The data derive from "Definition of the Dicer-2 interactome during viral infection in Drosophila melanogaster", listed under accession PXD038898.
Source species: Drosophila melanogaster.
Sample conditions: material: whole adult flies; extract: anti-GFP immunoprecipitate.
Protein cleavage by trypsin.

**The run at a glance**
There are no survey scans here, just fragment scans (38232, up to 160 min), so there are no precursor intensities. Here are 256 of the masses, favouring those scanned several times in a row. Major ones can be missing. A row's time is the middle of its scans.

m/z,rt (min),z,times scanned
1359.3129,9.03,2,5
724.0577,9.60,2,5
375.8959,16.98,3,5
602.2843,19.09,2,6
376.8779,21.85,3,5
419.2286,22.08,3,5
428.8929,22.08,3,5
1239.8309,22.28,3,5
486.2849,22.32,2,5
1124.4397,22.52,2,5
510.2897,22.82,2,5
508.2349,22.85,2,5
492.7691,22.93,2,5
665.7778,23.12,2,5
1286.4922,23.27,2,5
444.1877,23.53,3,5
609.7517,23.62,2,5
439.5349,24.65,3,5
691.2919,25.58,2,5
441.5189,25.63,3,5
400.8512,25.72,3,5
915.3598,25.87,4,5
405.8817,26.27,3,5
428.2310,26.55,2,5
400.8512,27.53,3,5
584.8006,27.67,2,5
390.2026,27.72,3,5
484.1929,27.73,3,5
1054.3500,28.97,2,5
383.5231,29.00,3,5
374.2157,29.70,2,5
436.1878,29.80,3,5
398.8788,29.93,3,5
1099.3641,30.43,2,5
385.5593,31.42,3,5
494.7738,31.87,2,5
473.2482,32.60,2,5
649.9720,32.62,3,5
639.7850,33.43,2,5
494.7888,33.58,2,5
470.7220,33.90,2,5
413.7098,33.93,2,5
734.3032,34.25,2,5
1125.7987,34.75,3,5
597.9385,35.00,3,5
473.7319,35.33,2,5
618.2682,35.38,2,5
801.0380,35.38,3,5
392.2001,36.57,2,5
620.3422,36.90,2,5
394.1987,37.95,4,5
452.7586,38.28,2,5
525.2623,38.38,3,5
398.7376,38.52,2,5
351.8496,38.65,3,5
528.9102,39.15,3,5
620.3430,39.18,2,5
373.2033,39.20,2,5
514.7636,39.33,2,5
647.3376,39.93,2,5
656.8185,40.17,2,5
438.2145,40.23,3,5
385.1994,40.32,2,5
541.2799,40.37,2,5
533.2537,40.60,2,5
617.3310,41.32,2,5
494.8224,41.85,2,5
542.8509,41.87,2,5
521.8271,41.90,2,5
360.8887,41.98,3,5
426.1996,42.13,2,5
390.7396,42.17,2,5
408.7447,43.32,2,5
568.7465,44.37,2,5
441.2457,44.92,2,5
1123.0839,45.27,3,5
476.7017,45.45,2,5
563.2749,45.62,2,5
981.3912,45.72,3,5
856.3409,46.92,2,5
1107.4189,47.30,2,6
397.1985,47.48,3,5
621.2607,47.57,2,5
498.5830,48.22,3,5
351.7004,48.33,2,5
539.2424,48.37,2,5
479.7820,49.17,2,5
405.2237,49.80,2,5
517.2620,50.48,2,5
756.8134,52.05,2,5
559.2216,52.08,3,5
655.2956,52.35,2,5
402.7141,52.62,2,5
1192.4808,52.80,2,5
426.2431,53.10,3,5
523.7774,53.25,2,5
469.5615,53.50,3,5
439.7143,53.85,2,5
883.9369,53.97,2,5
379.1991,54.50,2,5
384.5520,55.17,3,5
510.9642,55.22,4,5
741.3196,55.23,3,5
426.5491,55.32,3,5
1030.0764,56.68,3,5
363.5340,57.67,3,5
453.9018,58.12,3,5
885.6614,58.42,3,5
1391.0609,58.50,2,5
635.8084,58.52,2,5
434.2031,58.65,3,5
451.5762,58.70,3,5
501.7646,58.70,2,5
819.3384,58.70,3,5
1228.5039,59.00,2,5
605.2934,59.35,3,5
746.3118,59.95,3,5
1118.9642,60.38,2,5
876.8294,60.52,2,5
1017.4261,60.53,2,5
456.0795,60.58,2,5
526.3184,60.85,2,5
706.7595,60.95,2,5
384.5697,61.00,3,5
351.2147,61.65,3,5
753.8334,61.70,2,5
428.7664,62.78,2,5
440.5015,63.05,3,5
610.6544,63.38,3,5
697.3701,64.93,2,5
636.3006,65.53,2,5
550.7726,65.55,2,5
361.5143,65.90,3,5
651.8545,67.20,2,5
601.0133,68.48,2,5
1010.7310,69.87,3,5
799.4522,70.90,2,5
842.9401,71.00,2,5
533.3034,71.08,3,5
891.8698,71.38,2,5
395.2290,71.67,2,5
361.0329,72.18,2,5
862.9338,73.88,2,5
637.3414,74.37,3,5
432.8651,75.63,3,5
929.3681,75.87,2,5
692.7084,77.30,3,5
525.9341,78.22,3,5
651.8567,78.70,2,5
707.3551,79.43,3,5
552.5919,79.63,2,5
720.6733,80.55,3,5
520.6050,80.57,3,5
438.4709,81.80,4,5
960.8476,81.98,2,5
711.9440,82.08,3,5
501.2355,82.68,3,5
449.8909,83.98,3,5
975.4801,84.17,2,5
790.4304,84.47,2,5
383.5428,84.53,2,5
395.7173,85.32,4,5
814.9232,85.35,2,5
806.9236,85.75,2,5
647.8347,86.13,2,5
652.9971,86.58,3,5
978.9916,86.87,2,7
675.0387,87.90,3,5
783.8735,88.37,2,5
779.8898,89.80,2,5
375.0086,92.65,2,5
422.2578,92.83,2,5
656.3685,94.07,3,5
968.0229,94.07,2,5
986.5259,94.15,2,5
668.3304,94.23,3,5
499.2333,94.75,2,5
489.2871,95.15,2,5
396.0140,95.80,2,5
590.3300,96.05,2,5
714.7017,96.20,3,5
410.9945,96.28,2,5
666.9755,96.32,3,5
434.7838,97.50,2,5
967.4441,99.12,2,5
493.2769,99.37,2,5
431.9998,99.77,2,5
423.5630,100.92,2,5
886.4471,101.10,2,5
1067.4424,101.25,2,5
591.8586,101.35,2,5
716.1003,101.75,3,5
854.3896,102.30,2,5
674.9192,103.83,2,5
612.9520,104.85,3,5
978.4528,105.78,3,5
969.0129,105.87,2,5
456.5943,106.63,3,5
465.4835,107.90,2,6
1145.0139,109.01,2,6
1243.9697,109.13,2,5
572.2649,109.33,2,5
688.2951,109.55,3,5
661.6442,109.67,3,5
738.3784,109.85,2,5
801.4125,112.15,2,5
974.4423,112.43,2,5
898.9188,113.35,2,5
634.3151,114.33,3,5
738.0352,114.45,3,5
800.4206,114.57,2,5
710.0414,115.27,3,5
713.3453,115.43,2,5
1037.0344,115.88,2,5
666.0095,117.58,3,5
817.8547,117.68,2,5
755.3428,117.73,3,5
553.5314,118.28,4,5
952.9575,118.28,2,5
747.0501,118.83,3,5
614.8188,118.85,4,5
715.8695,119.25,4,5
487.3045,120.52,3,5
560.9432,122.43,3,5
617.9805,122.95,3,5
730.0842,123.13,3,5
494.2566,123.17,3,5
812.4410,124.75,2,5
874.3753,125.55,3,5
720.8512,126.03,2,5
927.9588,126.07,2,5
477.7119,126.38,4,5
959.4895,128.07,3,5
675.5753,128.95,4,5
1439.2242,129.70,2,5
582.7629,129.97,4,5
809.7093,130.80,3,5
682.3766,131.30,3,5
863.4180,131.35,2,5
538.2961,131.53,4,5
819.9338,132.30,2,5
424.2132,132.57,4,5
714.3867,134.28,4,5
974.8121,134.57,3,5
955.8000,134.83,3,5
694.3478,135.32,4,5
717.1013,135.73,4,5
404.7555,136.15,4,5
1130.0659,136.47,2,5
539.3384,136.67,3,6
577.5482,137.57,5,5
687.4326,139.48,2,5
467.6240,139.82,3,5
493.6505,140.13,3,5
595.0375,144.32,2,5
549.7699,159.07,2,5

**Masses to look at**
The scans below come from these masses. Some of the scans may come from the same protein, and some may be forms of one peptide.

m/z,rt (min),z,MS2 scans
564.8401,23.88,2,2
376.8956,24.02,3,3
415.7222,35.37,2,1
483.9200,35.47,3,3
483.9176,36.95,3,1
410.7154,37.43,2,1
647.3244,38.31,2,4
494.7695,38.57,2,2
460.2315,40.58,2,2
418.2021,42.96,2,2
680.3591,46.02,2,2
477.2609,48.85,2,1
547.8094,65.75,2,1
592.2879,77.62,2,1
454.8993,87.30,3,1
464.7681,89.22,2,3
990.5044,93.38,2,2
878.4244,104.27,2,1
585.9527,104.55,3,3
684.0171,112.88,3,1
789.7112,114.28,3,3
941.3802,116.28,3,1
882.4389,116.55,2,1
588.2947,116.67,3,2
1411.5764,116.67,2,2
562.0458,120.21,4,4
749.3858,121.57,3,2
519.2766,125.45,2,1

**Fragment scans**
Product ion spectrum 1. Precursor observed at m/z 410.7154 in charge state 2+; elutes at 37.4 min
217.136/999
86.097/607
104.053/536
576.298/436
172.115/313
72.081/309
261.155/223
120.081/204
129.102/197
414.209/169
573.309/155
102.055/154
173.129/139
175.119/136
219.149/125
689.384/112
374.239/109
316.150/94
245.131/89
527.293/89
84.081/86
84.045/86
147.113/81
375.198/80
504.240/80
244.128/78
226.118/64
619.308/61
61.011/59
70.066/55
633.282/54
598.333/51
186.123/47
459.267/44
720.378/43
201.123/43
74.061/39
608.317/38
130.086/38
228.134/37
Sequence: MISDINK, probability 99%
Fragment matches:
84.08	imm(K-NH3)
86.10	imm(L/I)
104.05	imm(M)
129.10	y1-H2O
130.09	y1-NH3
147.11	y1
173.13	internal-IS-CO
201.12	internal-IS
217.14	a2
228.13	internal-IN
244.13	y2-NH3
245.13	b2
261.16	y2
316.15	internal-ISD
374.24	y3
576.30	y5
689.38	y6

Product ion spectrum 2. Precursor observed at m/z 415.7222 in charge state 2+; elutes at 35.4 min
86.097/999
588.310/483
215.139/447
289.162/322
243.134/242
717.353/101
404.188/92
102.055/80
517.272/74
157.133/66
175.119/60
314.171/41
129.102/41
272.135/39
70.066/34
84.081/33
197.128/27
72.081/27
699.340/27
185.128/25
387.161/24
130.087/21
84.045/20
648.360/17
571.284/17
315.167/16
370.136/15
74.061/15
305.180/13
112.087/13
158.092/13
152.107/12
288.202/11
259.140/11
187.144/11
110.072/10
Sequence: LEAIDNR, probability 99%
Fragment matches:
84.05	imm(E-H2O)
86.10	imm(L/I)
102.06	imm(E)
112.09	imm(R-NH3)
157.13	internal-AI-CO
158.09	y1-NH3
175.12	y1
185.13	internal-AI
215.14	a2
243.13	b2
259.14	y4++
272.14	y2-NH3
289.16	y2
314.17	b3
387.16	y3-NH3
404.19	y3
517.27	y4
571.28	y5-NH3
588.31	y5
699.34	y6-H2O
717.35	y6

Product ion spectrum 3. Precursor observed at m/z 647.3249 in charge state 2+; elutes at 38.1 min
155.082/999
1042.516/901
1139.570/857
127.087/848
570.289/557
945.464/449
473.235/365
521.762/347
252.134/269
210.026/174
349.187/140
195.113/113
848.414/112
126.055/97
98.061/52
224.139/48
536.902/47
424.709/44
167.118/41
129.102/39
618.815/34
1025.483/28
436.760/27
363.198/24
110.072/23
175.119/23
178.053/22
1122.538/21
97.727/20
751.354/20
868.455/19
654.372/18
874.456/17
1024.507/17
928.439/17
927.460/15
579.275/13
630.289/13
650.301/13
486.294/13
Sequence: GPPPPPTASESTR, probability 99%
Fragment matches:
127.09	a2
155.08	b2
167.12	internal-PP-CO
175.12	y1
195.11	internal-PP
224.14	a3
252.13	b3
349.19	b4
363.20	y3
424.71	y8++
473.24	y9++
521.76	y10++
570.29	y11++
579.28	y5
618.82	y12++
751.35	y7
848.41	y8
927.46	y9-H2O
928.44	y9-NH3
945.46	y9
1024.51	y10-H2O
1025.48	y10-NH3
1042.52	y10
1122.54	y11-NH3
1139.57	y11

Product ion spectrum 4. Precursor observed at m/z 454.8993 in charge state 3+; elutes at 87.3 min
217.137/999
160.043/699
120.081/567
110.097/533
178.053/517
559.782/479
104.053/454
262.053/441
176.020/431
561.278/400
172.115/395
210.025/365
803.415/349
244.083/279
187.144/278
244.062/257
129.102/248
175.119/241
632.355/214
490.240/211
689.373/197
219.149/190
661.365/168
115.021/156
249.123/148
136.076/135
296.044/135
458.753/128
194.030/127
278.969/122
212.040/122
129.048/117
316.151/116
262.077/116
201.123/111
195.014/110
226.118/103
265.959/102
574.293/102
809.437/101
Sequence: MISDINKAWER, probability 99%
Fragment matches:
104.05	imm(M)
175.12	y1
217.14	a2
316.15	internal-ISD
458.75	y7++
490.24	y3
559.78	y9++
561.28	y4
689.37	y5
803.42	y6

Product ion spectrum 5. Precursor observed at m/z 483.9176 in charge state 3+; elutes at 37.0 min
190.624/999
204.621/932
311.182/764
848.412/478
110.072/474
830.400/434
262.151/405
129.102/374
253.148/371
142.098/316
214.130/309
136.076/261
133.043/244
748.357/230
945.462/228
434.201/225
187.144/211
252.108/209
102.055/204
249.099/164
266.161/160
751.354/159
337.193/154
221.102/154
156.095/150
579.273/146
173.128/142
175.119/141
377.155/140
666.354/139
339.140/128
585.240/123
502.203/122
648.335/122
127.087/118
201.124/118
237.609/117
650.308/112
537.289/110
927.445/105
Compared with scan 3, this peptide measures about 156.10 Da heavier. Shared peaks include scan 3's y1, y5, y7, y8 and y9. Shifted by that mass: that scan's b2 to 311.18 (b3 here).
Sequence: RGPPPPPTASESTR, probability 99%
Fragment matches:
102.06	imm(E)
156.10	b3++
175.12	y1
204.62	b4++
214.13	b2
253.15	b5++
311.18	b3
579.27	y5
650.31	y6
751.35	y7
830.40	y8-H2O
848.41	y8
927.45	y9-H2O
945.46	y9

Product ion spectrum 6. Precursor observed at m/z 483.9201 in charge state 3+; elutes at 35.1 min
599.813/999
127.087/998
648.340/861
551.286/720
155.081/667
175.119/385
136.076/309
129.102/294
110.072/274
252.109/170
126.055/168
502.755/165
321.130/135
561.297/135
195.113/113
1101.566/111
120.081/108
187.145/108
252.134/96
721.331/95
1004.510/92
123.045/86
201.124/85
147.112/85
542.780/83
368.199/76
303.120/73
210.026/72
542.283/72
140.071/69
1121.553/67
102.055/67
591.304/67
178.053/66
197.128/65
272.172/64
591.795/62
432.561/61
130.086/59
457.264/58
Against scan 3, this peptide measures about 156.10 Da heavier. Recurring here: that scan's b2, b3 and y1. Moved by the same mass, divided by the ion's charge: that scan's y8 to 1004.51 (y9 here), y8++ to 502.76 (y9++ here), y9 to 1101.57 (y10 here), y9++ to 551.29 (y10++ here), y10++ to 599.81 (y11++ here).
Sequence: GPPPPPTASESTRR, probability 90%
Fragment matches:
102.06	imm(E)
127.09	a2
155.08	b2
175.12	y1
195.11	internal-PP
252.13	b3
432.56	y12+++
502.76	y9++
542.28	y10-H2O++
542.78	y10-H2O++ 13C
551.29	y10++
591.30	y11-NH3++
599.81	y11++
648.34	y5
1004.51	y9
1101.57	y10

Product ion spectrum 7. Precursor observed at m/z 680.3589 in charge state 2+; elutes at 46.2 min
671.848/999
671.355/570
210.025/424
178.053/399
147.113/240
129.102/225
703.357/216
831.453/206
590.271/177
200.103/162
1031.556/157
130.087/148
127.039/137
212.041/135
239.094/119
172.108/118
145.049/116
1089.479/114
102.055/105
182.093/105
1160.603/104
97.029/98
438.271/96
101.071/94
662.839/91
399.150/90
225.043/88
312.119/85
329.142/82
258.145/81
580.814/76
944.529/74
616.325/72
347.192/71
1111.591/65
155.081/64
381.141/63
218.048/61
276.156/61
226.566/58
Sequence: QAESLKLNEAEK, probability 99%
Fragment matches:
101.07	a1
102.06	imm(E)
129.10	y1-H2O
130.09	y1-NH3
147.11	y1
172.11	a2
182.09	b2-H2O
200.10	b2
258.15	y2-H2O
276.16	y2
312.12	b3-NH3
329.14	b3
347.19	y3
399.15	b4-NH3
580.81	y10++
590.27	y5
616.33	y11++
671.36	precursor-H2O++
671.85	precursor-NH3++
703.36	y6
831.45	y7
944.53	y8
1031.56	y9
1160.60	y10

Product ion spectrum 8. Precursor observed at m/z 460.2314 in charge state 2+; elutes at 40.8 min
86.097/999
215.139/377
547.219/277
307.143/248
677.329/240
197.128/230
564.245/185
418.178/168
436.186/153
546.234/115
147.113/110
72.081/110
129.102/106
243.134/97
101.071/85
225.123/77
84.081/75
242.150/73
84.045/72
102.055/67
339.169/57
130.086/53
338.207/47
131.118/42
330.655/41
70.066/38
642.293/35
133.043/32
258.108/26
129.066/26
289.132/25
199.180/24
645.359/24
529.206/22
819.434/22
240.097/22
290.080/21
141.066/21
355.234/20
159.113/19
Sequence: ELLQEC[Carbamidomethyl]K, probability 99%
Fragment matches:
84.05	imm(E-H2O)
84.08	imm(K-NH3)
86.10	imm(L/I)
101.07	imm(Q)
102.06	a1
129.10	y1-H2O
130.09	y1-NH3
133.04	imm(C(cam))
147.11	y1
215.14	a2
225.12	b2-H2O
240.10	internal-QE-H2O
242.15	internal-LQ
243.13	b2
258.11	internal-QE
289.13	y2-H2O
290.08	internal-EC[Carbamidomethyl]
307.14	y2
330.66	y5-NH3++
338.21	b3-H2O
339.17	y5++
355.23	internal-LLQ
418.18	y3-H2O
436.19	y3
546.23	y4-H2O
547.22	y4-NH3
564.25	y4
677.33	y5

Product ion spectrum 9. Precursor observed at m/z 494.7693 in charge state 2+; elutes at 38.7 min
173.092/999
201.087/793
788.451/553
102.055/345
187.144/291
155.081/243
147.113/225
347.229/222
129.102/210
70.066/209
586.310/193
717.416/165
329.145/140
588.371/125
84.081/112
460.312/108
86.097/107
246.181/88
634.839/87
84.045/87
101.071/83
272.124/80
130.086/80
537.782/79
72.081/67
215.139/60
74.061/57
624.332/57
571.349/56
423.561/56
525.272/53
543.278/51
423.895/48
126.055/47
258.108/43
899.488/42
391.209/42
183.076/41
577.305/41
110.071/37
Sequence: AEAEQITVK, probability 99%
Fragment matches:
72.08	imm(V)
74.06	imm(T)
84.05	imm(E-H2O)
84.08	imm(K-NH3)
86.10	imm(L/I)
101.07	imm(Q)
102.06	imm(E)
129.10	y1-H2O
130.09	y1-NH3
147.11	y1
173.09	a2
183.08	b2-H2O
187.14	internal-IT-CO
201.09	b2
215.14	internal-IT
246.18	y2
258.11	internal-EQ
272.12	b3
329.15	internal-AEQ
347.23	y3
460.31	y4
571.35	y5-NH3
588.37	y5
717.42	y6
788.45	y7
899.49	y8-H2O

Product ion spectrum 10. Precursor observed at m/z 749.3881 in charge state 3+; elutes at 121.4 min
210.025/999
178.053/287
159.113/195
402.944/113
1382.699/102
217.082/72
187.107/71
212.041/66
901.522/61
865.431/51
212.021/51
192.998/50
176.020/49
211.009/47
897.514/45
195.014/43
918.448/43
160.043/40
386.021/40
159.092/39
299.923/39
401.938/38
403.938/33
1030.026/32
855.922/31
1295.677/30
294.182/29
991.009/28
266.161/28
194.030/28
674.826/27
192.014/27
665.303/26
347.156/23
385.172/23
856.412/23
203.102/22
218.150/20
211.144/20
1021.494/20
Sequence: unidentified

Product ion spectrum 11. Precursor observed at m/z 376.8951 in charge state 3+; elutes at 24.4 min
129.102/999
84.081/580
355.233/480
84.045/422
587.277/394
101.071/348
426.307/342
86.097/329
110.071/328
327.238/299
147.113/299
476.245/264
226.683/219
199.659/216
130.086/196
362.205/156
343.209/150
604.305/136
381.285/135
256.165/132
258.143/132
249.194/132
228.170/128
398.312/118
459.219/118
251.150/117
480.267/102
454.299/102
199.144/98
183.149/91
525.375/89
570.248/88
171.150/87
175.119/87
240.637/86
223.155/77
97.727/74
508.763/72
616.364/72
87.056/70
Sequence: VKVVVQNSQK, probability 99%
Fragment matches:
84.05	imm(Q-NH3)
84.08	imm(K-NH3)
87.06	imm(N)
101.07	imm(Q)
129.10	y1-H2O
130.09	y1-NH3
147.11	y1
228.17	b2
258.14	y2-NH3
327.24	b3
362.21	y3
398.31	a4
426.31	b4
459.22	y4-NH3
476.25	y4
525.38	b5
587.28	y5-NH3
604.31	y5

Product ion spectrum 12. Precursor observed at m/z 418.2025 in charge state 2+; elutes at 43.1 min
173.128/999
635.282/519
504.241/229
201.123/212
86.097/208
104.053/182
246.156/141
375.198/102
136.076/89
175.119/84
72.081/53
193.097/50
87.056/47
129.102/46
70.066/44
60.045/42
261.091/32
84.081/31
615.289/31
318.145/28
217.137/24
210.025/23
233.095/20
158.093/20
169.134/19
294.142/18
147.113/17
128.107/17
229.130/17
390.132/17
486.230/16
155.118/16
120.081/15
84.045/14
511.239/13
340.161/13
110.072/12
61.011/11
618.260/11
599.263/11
Sequence: SLMEEAR, probability 99%
Fragment matches:
60.05	a1
84.05	imm(E-H2O)
86.10	imm(L/I)
104.05	imm(M)
158.09	y1-NH3
173.13	a2
175.12	y1
201.12	b2
229.13	y2-NH3
233.10	internal-ME-CO
246.16	y2
261.09	internal-ME
318.15	y5++
375.20	y3
390.13	internal-MEE
486.23	y4-H2O
504.24	y4
618.26	y5-NH3
635.28	y5

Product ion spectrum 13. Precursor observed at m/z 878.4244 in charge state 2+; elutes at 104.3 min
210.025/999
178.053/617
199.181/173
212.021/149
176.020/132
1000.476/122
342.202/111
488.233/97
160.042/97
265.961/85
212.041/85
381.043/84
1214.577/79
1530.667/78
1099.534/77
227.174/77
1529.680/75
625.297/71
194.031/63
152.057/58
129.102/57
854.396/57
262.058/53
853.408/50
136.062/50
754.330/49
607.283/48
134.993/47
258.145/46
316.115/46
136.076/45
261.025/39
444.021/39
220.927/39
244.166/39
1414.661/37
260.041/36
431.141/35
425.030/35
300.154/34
Sequence: LLDAEDVFVEHPDEK, probability 99%
Fragment matches:
129.10	y1-H2O
199.18	a2
227.17	b2
258.15	y2-H2O
300.15	internal-LDA
316.12	internal-DAE
342.20	b3
431.14	internal-DAED
488.23	y4
607.28	y5-H2O
625.30	y5
754.33	y6
853.41	y7
1000.48	y8
1099.53	y9
1214.58	y10
1414.66	y12
1529.68	y13

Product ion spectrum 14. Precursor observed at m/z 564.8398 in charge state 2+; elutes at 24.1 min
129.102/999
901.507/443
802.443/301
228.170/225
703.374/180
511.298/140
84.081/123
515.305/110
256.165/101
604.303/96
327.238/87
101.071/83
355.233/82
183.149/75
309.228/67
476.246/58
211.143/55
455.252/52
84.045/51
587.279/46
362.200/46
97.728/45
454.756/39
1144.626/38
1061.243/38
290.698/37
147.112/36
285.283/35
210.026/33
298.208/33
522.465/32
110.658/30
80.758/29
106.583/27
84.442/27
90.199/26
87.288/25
Same neutral mass as scan 11, in a different charge state and at about the same time. Recurring here: scan 11's b2, b3, y1, y3, y4 and y5.
Sequence: VKVVVQNSQK, probability 99%
Fragment matches:
84.05	imm(Q-NH3)
84.08	imm(K-NH3)
101.07	imm(Q)
129.10	y1-H2O
147.11	y1
211.14	b2-NH3
228.17	b2
309.23	b3-H2O
327.24	b3
362.20	y3
476.25	y4
515.31	y9++
587.28	y5-NH3
604.30	y5
703.37	y6
802.44	y7
901.51	y8

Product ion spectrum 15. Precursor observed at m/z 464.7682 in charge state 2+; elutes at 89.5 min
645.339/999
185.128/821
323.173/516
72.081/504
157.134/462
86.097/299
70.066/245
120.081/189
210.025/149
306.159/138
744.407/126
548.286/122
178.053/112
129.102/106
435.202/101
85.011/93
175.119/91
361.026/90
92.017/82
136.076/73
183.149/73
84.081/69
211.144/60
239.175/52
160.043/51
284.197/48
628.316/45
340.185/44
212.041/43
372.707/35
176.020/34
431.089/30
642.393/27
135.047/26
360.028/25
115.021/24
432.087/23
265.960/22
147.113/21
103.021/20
Sequence: ALVPLEMR, probability 99%
Fragment matches:
70.07	imm(P)
72.08	imm(V)
86.10	imm(L/I)
157.13	a2
175.12	y1
183.15	internal-PL-CO
185.13	b2
211.14	internal-PL
284.20	b3
306.16	y2
323.17	y5++
340.19	internal-PLE
372.71	y6++
435.20	y3
548.29	y4
628.32	y5-NH3
645.34	y5
744.41	y6

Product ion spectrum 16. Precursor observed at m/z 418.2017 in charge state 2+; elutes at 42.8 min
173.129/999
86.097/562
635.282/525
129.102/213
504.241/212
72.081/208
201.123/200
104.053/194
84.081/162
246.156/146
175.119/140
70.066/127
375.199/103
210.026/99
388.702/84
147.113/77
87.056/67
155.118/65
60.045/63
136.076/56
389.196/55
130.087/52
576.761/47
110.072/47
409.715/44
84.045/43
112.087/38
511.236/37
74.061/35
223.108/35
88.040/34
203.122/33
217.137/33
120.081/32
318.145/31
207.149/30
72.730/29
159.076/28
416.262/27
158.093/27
The same precursor as scan 12 and at about the same time. The peaks in common include scan 12's b2, y1, y2, y3, y4, y5 and y5++.
Sequence: SLMEEAR, probability 99%
Fragment matches:
60.05	a1
84.05	imm(E-H2O)
86.10	imm(L/I)
104.05	imm(M)
112.09	imm(R-NH3)
158.09	y1-NH3
173.13	a2
175.12	y1
201.12	b2
246.16	y2
318.15	y5++
375.20	y3
504.24	y4
635.28	y5

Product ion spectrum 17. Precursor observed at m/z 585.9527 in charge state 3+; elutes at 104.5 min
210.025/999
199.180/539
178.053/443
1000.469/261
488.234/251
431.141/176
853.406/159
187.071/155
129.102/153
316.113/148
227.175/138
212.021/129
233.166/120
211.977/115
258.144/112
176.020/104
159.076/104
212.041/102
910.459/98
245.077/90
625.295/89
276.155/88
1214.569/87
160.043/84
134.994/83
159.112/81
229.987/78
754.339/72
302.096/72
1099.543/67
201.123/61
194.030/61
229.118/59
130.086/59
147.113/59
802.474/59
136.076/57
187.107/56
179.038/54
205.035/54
Same neutral mass as scan 13, in a different charge state and at about the same time. Recurring here: that scan's b2, y4, y5, y6, y7, y8, y9 and y10.
Sequence: LLDAEDVFVEHPDEK, probability 99%
Fragment matches:
129.10	y1-H2O
130.09	y1-NH3
147.11	y1
199.18	a2
227.18	b2
258.14	y2-H2O
276.16	y2
316.11	internal-DAE
431.14	internal-DAED
488.23	y4
625.30	y5
754.34	y6
853.41	y7
1000.47	y8
1099.54	y9
1214.57	y10

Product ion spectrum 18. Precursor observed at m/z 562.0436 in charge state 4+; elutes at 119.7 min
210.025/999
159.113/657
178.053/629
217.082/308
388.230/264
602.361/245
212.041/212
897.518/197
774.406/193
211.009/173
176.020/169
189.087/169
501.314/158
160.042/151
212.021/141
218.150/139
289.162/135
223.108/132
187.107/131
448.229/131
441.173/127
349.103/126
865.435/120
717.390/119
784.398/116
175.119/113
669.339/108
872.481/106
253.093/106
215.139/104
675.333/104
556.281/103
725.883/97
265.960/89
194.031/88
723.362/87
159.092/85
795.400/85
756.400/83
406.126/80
Sequence: HKALESEITSHDPQLQNVAK, probability 90%
Fragment matches:
159.11	y3++
218.15	y2
556.28	y15+++
669.34	y12++
723.36	b13++
725.88	y13++
795.40	b7
897.52	y8

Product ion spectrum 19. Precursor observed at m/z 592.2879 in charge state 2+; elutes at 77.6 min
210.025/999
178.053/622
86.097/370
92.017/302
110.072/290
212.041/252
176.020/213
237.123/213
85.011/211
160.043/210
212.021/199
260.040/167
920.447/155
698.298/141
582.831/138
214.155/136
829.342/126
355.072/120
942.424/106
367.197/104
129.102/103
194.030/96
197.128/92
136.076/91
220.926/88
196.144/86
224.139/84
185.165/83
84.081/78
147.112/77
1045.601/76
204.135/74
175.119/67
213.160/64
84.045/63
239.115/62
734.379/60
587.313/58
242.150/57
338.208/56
Sequence: QLLMTDDYGK, probability 99%
Fragment matches:
84.05	imm(Q-NH3)
84.08	imm(K-NH3)
86.10	imm(L/I)
129.10	y1-H2O
136.08	imm(Y)
147.11	y1
204.14	y2
214.16	a2
224.14	b2-H2O
242.15	b2
338.21	b3-NH3
367.20	y3
698.30	y6
829.34	y7
942.42	y8

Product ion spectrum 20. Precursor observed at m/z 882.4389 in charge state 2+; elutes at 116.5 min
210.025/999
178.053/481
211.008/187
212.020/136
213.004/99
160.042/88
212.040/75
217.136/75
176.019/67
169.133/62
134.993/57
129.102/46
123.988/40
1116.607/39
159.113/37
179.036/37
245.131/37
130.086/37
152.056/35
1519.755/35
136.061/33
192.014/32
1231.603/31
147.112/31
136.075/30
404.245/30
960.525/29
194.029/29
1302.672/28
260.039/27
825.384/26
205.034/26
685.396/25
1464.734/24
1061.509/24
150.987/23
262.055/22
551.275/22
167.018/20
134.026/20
Sequence: LMSEADGVEQWIKEK at M+1, probability 85%
Fragment matches:
129.10	y1-H2O
130.09	y1-NH3
147.11	y1
217.14	a2
245.13	b2
404.25	y3
685.40	y5-H2O
825.38	y14++
960.53	y7
1116.61	y9
1231.60	y10
1302.67	y11

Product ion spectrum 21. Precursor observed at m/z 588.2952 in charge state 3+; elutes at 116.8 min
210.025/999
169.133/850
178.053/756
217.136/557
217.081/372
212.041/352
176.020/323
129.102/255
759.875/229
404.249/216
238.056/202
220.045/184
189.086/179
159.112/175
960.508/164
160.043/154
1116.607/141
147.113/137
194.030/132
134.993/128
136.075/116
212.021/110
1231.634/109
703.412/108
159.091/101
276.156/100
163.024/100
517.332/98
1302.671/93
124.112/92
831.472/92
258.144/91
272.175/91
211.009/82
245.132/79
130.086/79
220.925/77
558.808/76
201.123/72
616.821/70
Sequence: LMSEADGVEQWIKEK, probability 99%
Fragment matches:
129.10	y1-H2O
130.09	y1-NH3
147.11	y1
159.09	imm(W)
217.14	a2
245.13	b2
258.14	y2-H2O
276.16	y2
404.25	y3
517.33	y4
558.81	y9++
703.41	y5
759.88	y13++
831.47	y6
960.51	y7
1116.61	y9
1231.63	y10
1302.67	y11

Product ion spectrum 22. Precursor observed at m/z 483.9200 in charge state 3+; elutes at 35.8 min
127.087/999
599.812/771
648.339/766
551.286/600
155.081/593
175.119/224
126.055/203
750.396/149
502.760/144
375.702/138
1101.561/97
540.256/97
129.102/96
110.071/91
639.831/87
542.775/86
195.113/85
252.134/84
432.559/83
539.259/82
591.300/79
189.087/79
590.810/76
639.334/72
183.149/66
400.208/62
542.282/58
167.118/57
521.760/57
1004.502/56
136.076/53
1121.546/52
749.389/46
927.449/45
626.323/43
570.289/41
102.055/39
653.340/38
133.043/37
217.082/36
The same precursor as scan 6. Recurring here: scan 6's b3, y1, y5, y9++, y10, y10++, y11++ and y12+++.
Sequence: GPPPPPTASESTRR, probability 90%
Fragment matches:
102.06	imm(E)
127.09	a2
155.08	b2
167.12	internal-PP-CO
175.12	y1
189.09	internal-ST
195.11	internal-PP
217.08	internal-SE
252.13	b3
400.21	y11+++
432.56	y12+++
502.76	y9++
542.28	y10-H2O++
542.78	y10-NH3++
551.29	y10++
590.81	y11-H2O++
591.30	y11-NH3++
599.81	y11++
639.33	y12-H2O++
639.83	y12-NH3++
648.34	y5
1101.56	y10

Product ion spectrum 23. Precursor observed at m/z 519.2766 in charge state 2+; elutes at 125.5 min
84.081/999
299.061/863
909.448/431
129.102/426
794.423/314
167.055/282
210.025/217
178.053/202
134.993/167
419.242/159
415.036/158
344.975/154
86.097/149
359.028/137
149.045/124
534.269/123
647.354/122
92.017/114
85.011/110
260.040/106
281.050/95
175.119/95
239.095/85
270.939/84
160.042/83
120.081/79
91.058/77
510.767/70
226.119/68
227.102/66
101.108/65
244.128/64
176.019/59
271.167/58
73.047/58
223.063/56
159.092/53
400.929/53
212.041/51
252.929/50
Sequence: KDFLDMLR, probability 99%
Fragment matches:
84.08	imm(K-NH3)
86.10	imm(L/I)
101.11	a1
120.08	imm(F)
175.12	y1
226.12	b2-H2O
227.10	b2-NH3
244.13	b2
419.24	y3
510.77	precursor-NH3++
534.27	y4
647.35	y5
794.42	y6
909.45	y7

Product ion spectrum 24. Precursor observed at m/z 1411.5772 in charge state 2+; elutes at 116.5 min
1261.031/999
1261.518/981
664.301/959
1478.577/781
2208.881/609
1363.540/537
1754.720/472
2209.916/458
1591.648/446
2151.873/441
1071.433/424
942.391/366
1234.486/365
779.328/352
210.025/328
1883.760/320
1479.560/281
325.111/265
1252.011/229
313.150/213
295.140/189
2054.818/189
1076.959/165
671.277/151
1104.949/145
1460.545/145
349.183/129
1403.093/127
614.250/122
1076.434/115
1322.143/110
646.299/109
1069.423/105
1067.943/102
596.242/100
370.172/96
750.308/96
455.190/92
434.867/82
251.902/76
Sequence: WDPSQGPGNEYIDEYEYDGGNSSSR, probability 99%
Fragment matches:
295.14	internal-PSQ-H2O
313.15	internal-PSQ
349.18	y3
370.17	internal-PSQG
596.24	b5-H2O
614.25	b5
664.30	y7
671.28	b6
779.33	y8
942.39	y9
1071.43	y10
1076.43	y19++
1104.95	y20++
1234.49	y11
1252.01	y23-H2O++
1261.03	y23++
1363.54	y12
1460.55	y13-H2O
1478.58	y13
1591.65	y14
1754.72	y15
1883.76	y16
2054.82	y18
2151.87	y19
2208.88	y20

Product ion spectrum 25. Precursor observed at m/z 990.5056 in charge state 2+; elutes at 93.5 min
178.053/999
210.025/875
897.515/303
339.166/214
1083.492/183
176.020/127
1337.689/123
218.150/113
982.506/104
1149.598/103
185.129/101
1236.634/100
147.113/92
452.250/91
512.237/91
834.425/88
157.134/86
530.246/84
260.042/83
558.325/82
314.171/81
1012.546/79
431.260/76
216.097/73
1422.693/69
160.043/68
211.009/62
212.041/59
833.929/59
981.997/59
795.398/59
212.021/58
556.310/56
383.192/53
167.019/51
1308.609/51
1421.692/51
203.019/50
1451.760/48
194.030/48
Against scan 18, this peptide measures about 265.15 Da lighter. Shared peaks include that scan's y2 and y8. Shifted by that mass: that scan's b7 to 530.25 (b5 here).
Sequence: ALESEITSHDPQLQNVAK, probability 99%
Fragment matches:
147.11	y1
157.13	a2
185.13	b2
218.15	y2
314.17	b3
383.19	b4-H2O
431.26	y4
512.24	b5-H2O
530.25	b5
833.93	y15++
834.43	y15++ 13C
897.52	y8
982.00	precursor-NH3++
982.51	precursor-NH3++ 13C
1012.55	y9
1083.49	b10
1149.60	y10
1236.63	y11
1308.61	b12
1337.69	y12
1421.69	b13
1422.69	b13 13C

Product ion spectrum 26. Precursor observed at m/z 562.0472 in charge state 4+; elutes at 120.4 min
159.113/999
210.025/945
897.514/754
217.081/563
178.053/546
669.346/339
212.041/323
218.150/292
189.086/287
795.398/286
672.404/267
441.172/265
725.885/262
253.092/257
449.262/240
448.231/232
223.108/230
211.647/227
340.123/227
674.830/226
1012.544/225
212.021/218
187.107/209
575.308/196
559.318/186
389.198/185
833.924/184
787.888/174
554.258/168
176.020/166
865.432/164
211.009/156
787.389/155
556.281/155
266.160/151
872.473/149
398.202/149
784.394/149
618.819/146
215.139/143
Same precursor as scan 18. Shared peaks include that scan's b7, y2, y3++, y8, y12++, y13++ and y15+++.
Sequence: HKALESEITSHDPQLQNVAK, probability 99%
Fragment matches:
159.11	y3++
189.09	internal-TS
215.14	internal-IT
217.08	internal-ES
218.15	y2
253.09	internal-HD
266.16	b2
340.12	internal-SHD
389.20	b7-H2O++
398.20	b7++
441.17	internal-TSHD
449.26	y8++
556.28	y15+++
559.32	y5
575.31	y10++
618.82	y11++
669.35	y12++
672.40	y6
674.83	b12++
725.89	y13++
787.39	b14++
787.89	b14++ 13C
795.40	b7
833.92	y15++
897.51	y8
1012.54	y9

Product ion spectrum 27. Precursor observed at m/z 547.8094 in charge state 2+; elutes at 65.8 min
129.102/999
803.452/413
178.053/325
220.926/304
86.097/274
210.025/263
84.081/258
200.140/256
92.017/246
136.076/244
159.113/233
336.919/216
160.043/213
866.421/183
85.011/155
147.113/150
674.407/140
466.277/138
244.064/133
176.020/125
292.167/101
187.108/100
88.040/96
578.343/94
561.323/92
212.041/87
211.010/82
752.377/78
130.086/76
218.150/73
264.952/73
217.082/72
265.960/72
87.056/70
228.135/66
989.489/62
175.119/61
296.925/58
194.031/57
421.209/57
Sequence: YKELTELAK, probability 99%
Fragment matches:
84.08	imm(K-NH3)
86.10	imm(L/I)
129.10	y1-H2O
130.09	y1-NH3
136.08	imm(Y)
147.11	y1
200.14	y2-H2O
218.15	y2
292.17	b2
421.21	b3
466.28	y8++
561.32	y5
674.41	y6
803.45	y7

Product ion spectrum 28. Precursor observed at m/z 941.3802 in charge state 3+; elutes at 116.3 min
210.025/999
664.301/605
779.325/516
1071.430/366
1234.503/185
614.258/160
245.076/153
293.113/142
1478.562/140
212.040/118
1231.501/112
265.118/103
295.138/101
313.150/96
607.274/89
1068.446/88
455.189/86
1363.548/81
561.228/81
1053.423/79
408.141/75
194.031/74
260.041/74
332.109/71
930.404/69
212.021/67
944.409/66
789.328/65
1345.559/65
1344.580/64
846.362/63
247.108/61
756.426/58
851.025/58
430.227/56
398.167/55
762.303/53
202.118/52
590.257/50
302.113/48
Same neutral mass as scan 24, at another charge and at about the same time. Recurring here: scan 24's b5, y7, y8, y10, y11, y12 and y13.
Sequence: WDPSQGPGNEYIDEYEYDGGNSSSR, probability 90%
Fragment matches:
245.08	internal-DE
265.12	internal-EY-CO
293.11	internal-EY
295.14	y6-H2O++
302.11	b2
313.15	internal-PSQ
398.17	internal-PGNE
408.14	internal-DEY
561.23	internal-PGNEY
590.26	y6-NH3
607.27	y6
614.26	b5
664.30	y7
762.30	y8-NH3
779.33	y8
1053.42	y10-H2O
1068.45	b10
1071.43	y10
1231.50	b11
1234.50	y11
1344.58	b12
1363.55	y12
1478.56	y13

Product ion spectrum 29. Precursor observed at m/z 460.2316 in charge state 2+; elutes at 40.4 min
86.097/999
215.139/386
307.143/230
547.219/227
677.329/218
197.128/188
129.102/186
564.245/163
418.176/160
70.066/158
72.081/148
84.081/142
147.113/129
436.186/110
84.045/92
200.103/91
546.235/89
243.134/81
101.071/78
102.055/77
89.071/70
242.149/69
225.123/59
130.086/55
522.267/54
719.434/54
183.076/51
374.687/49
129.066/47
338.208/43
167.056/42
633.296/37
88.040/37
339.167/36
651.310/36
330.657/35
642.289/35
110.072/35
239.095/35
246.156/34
The same precursor as scan 8 and at about the same time. The peaks in common include that scan's b2, y1, y2, y3, y4, y5 and y5++.
Sequence: ELLQEC[Carbamidomethyl]K, probability 99%
Fragment matches:
84.05	imm(E-H2O)
84.08	imm(K-NH3)
86.10	imm(L/I)
101.07	imm(Q)
102.06	a1
129.10	y1-H2O
130.09	y1-NH3
147.11	y1
215.14	a2
225.12	b2-H2O
242.15	internal-LQ
243.13	b2
307.14	y2
330.66	y5-NH3++
338.21	b3-H2O
339.17	y5++
418.18	y3-H2O
436.19	y3
546.24	y4-H2O
547.22	y4-NH3
564.25	y4
677.33	y5

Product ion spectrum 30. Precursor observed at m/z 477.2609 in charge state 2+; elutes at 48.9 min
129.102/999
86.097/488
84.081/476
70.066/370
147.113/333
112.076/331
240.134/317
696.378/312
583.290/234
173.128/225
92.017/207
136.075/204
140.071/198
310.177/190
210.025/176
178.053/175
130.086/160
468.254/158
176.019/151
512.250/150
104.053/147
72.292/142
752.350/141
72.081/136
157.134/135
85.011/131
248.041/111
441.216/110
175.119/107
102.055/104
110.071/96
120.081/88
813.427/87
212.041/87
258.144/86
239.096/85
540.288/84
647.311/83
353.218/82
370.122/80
Sequence: EKLAAMYK, probability 99%
Fragment matches:
84.08	imm(K-NH3)
86.10	imm(L/I)
102.06	a1
104.05	imm(M)
129.10	y1-H2O
130.09	y1-NH3
136.08	imm(Y)
147.11	y1
240.13	b2-H2O
258.14	b2
310.18	y2
353.22	b3-H2O
441.22	y3
468.25	precursor-H2O++
512.25	y4
583.29	y5
696.38	y6

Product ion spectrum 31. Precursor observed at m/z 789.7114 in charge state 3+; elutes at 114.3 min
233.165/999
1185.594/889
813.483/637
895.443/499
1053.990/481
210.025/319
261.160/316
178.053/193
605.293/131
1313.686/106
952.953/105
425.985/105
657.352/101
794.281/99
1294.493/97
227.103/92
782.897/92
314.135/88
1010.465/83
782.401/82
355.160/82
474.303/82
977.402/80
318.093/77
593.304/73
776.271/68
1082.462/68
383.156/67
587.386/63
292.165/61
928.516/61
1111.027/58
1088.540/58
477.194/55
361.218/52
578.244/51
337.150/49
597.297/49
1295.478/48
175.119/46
Sequence: FLSDDPESYKPC[Carbamidomethyl]DPEIIVSR, probability 99%
Fragment matches:
175.12	y1
227.10	internal-PE
233.17	a2
261.16	b2
292.17	internal-YK
314.14	internal-PES
318.09	internal-SDD
361.22	y3
474.30	y4
477.19	internal-PESY
578.24	b5
587.39	y5
593.30	y10++
605.29	internal-PESYK
657.35	y11++
782.40	y13++
782.90	y13++ 13C
813.48	y7
895.44	y15++
928.52	y8
952.95	y16++
1010.47	y17++
1053.99	y18++
1088.54	y9
1185.59	y10
1313.69	y11

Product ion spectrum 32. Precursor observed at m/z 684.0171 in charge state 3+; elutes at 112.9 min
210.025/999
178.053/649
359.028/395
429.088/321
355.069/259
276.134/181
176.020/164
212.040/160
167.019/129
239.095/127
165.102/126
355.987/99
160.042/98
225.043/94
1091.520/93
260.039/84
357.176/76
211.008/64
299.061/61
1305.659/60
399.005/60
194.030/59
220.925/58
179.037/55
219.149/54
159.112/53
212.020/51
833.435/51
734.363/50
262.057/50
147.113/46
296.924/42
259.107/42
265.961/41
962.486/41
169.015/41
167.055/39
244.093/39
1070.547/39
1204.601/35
Sequence: FQIQDITIEEVDNKETK, probability 90%
Fragment matches:
147.11	y1
259.11	b2-NH3
276.13	b2
734.36	y6
833.44	y7
962.49	y8
1070.55	b9-H2O
1091.52	y9
1204.60	y10
1305.66	y11

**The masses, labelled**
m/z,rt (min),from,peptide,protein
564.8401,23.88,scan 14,VKVVVQNSQK,beta-Spec
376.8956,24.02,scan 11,VKVVVQNSQK,beta-Spec
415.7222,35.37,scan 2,LEAIDNR,beta-Spec
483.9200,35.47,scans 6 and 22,GPPPPPTASESTRR,"Uncharacterized protein, isoform C (A0A0B4KFB8)"
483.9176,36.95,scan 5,RGPPPPPTASESTR,"Uncharacterized protein, isoform C (A0A0B4KFB8)"
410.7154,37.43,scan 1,MISDINK,beta-Spec
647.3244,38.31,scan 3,GPPPPPTASESTR,"Uncharacterized protein, isoform C (A0A0B4KFB8)"
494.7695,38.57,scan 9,AEAEQITVK,Cyt-c1
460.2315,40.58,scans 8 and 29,ELLQEC[Carbamidomethyl]K,"Uncharacterized protein, isoform C (A0A0B4KFB8)"
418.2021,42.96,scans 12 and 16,SLMEEAR,"Uncharacterized protein, isoform C (A0A0B4KFB8)"
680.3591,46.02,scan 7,QAESLKLNEAEK,beta-Spec
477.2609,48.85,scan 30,EKLAAMYK,RpS24
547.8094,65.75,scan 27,YKELTELAK,beta-Spec
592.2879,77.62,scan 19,QLLMTDDYGK,beta-Spec
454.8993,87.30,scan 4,MISDINKAWER,beta-Spec
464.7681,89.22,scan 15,ALVPLEMR,"Uncharacterized protein, isoform C (A0A0B4KFB8)"
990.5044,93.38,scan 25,ALESEITSHDPQLQNVAK,beta-Spec
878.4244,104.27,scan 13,LLDAEDVFVEHPDEK,beta-Spec
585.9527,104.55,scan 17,LLDAEDVFVEHPDEK,beta-Spec
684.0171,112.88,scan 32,FQIQDITIEEVDNKETK,beta-Spec
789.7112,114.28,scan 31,FLSDDPESYKPC[Carbamidomethyl]DPEIIVSR,beta-Spec
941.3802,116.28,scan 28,WDPSQGPGNEYIDEYEYDGGNSSSR,beta-Spec
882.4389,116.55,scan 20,LMSEADGVEQWIKEK at M+1,beta-Spec
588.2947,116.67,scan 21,LMSEADGVEQWIKEK,beta-Spec
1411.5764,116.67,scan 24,WDPSQGPGNEYIDEYEYDGGNSSSR,beta-Spec
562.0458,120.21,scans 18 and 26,HKALESEITSHDPQLQNVAK,beta-Spec
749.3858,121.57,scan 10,not assigned,-
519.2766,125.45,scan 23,KDFLDMLR,"Uncharacterized protein, isoform C (A0A0B4KFB8)"

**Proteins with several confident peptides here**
- Scans 1, 2, 4, 7, 11, 13, 14, 17, 18, 19, 20, 21, 24, 25, 26, 27, 28, 31 and 32: 14 peptides of Spectrin beta chain (beta-Spec, Q00963). These scans cover residues 10-34, 153-169, 246-260, 384-394, 545-554, 580-609, 677-696, 803-814, 821-836 and 851-865 of its 2291 residues.
- Scans 3, 5, 6, 8, 12, 15, 16, 22, 23 and 29: 7 peptides of Uncharacterized protein, isoform C (CG31367, A0A0B4KFB8). These scans cover residues 580-587, 659-665, 722-729, 1047-1053 and 1107-1121 of its 1123 residues.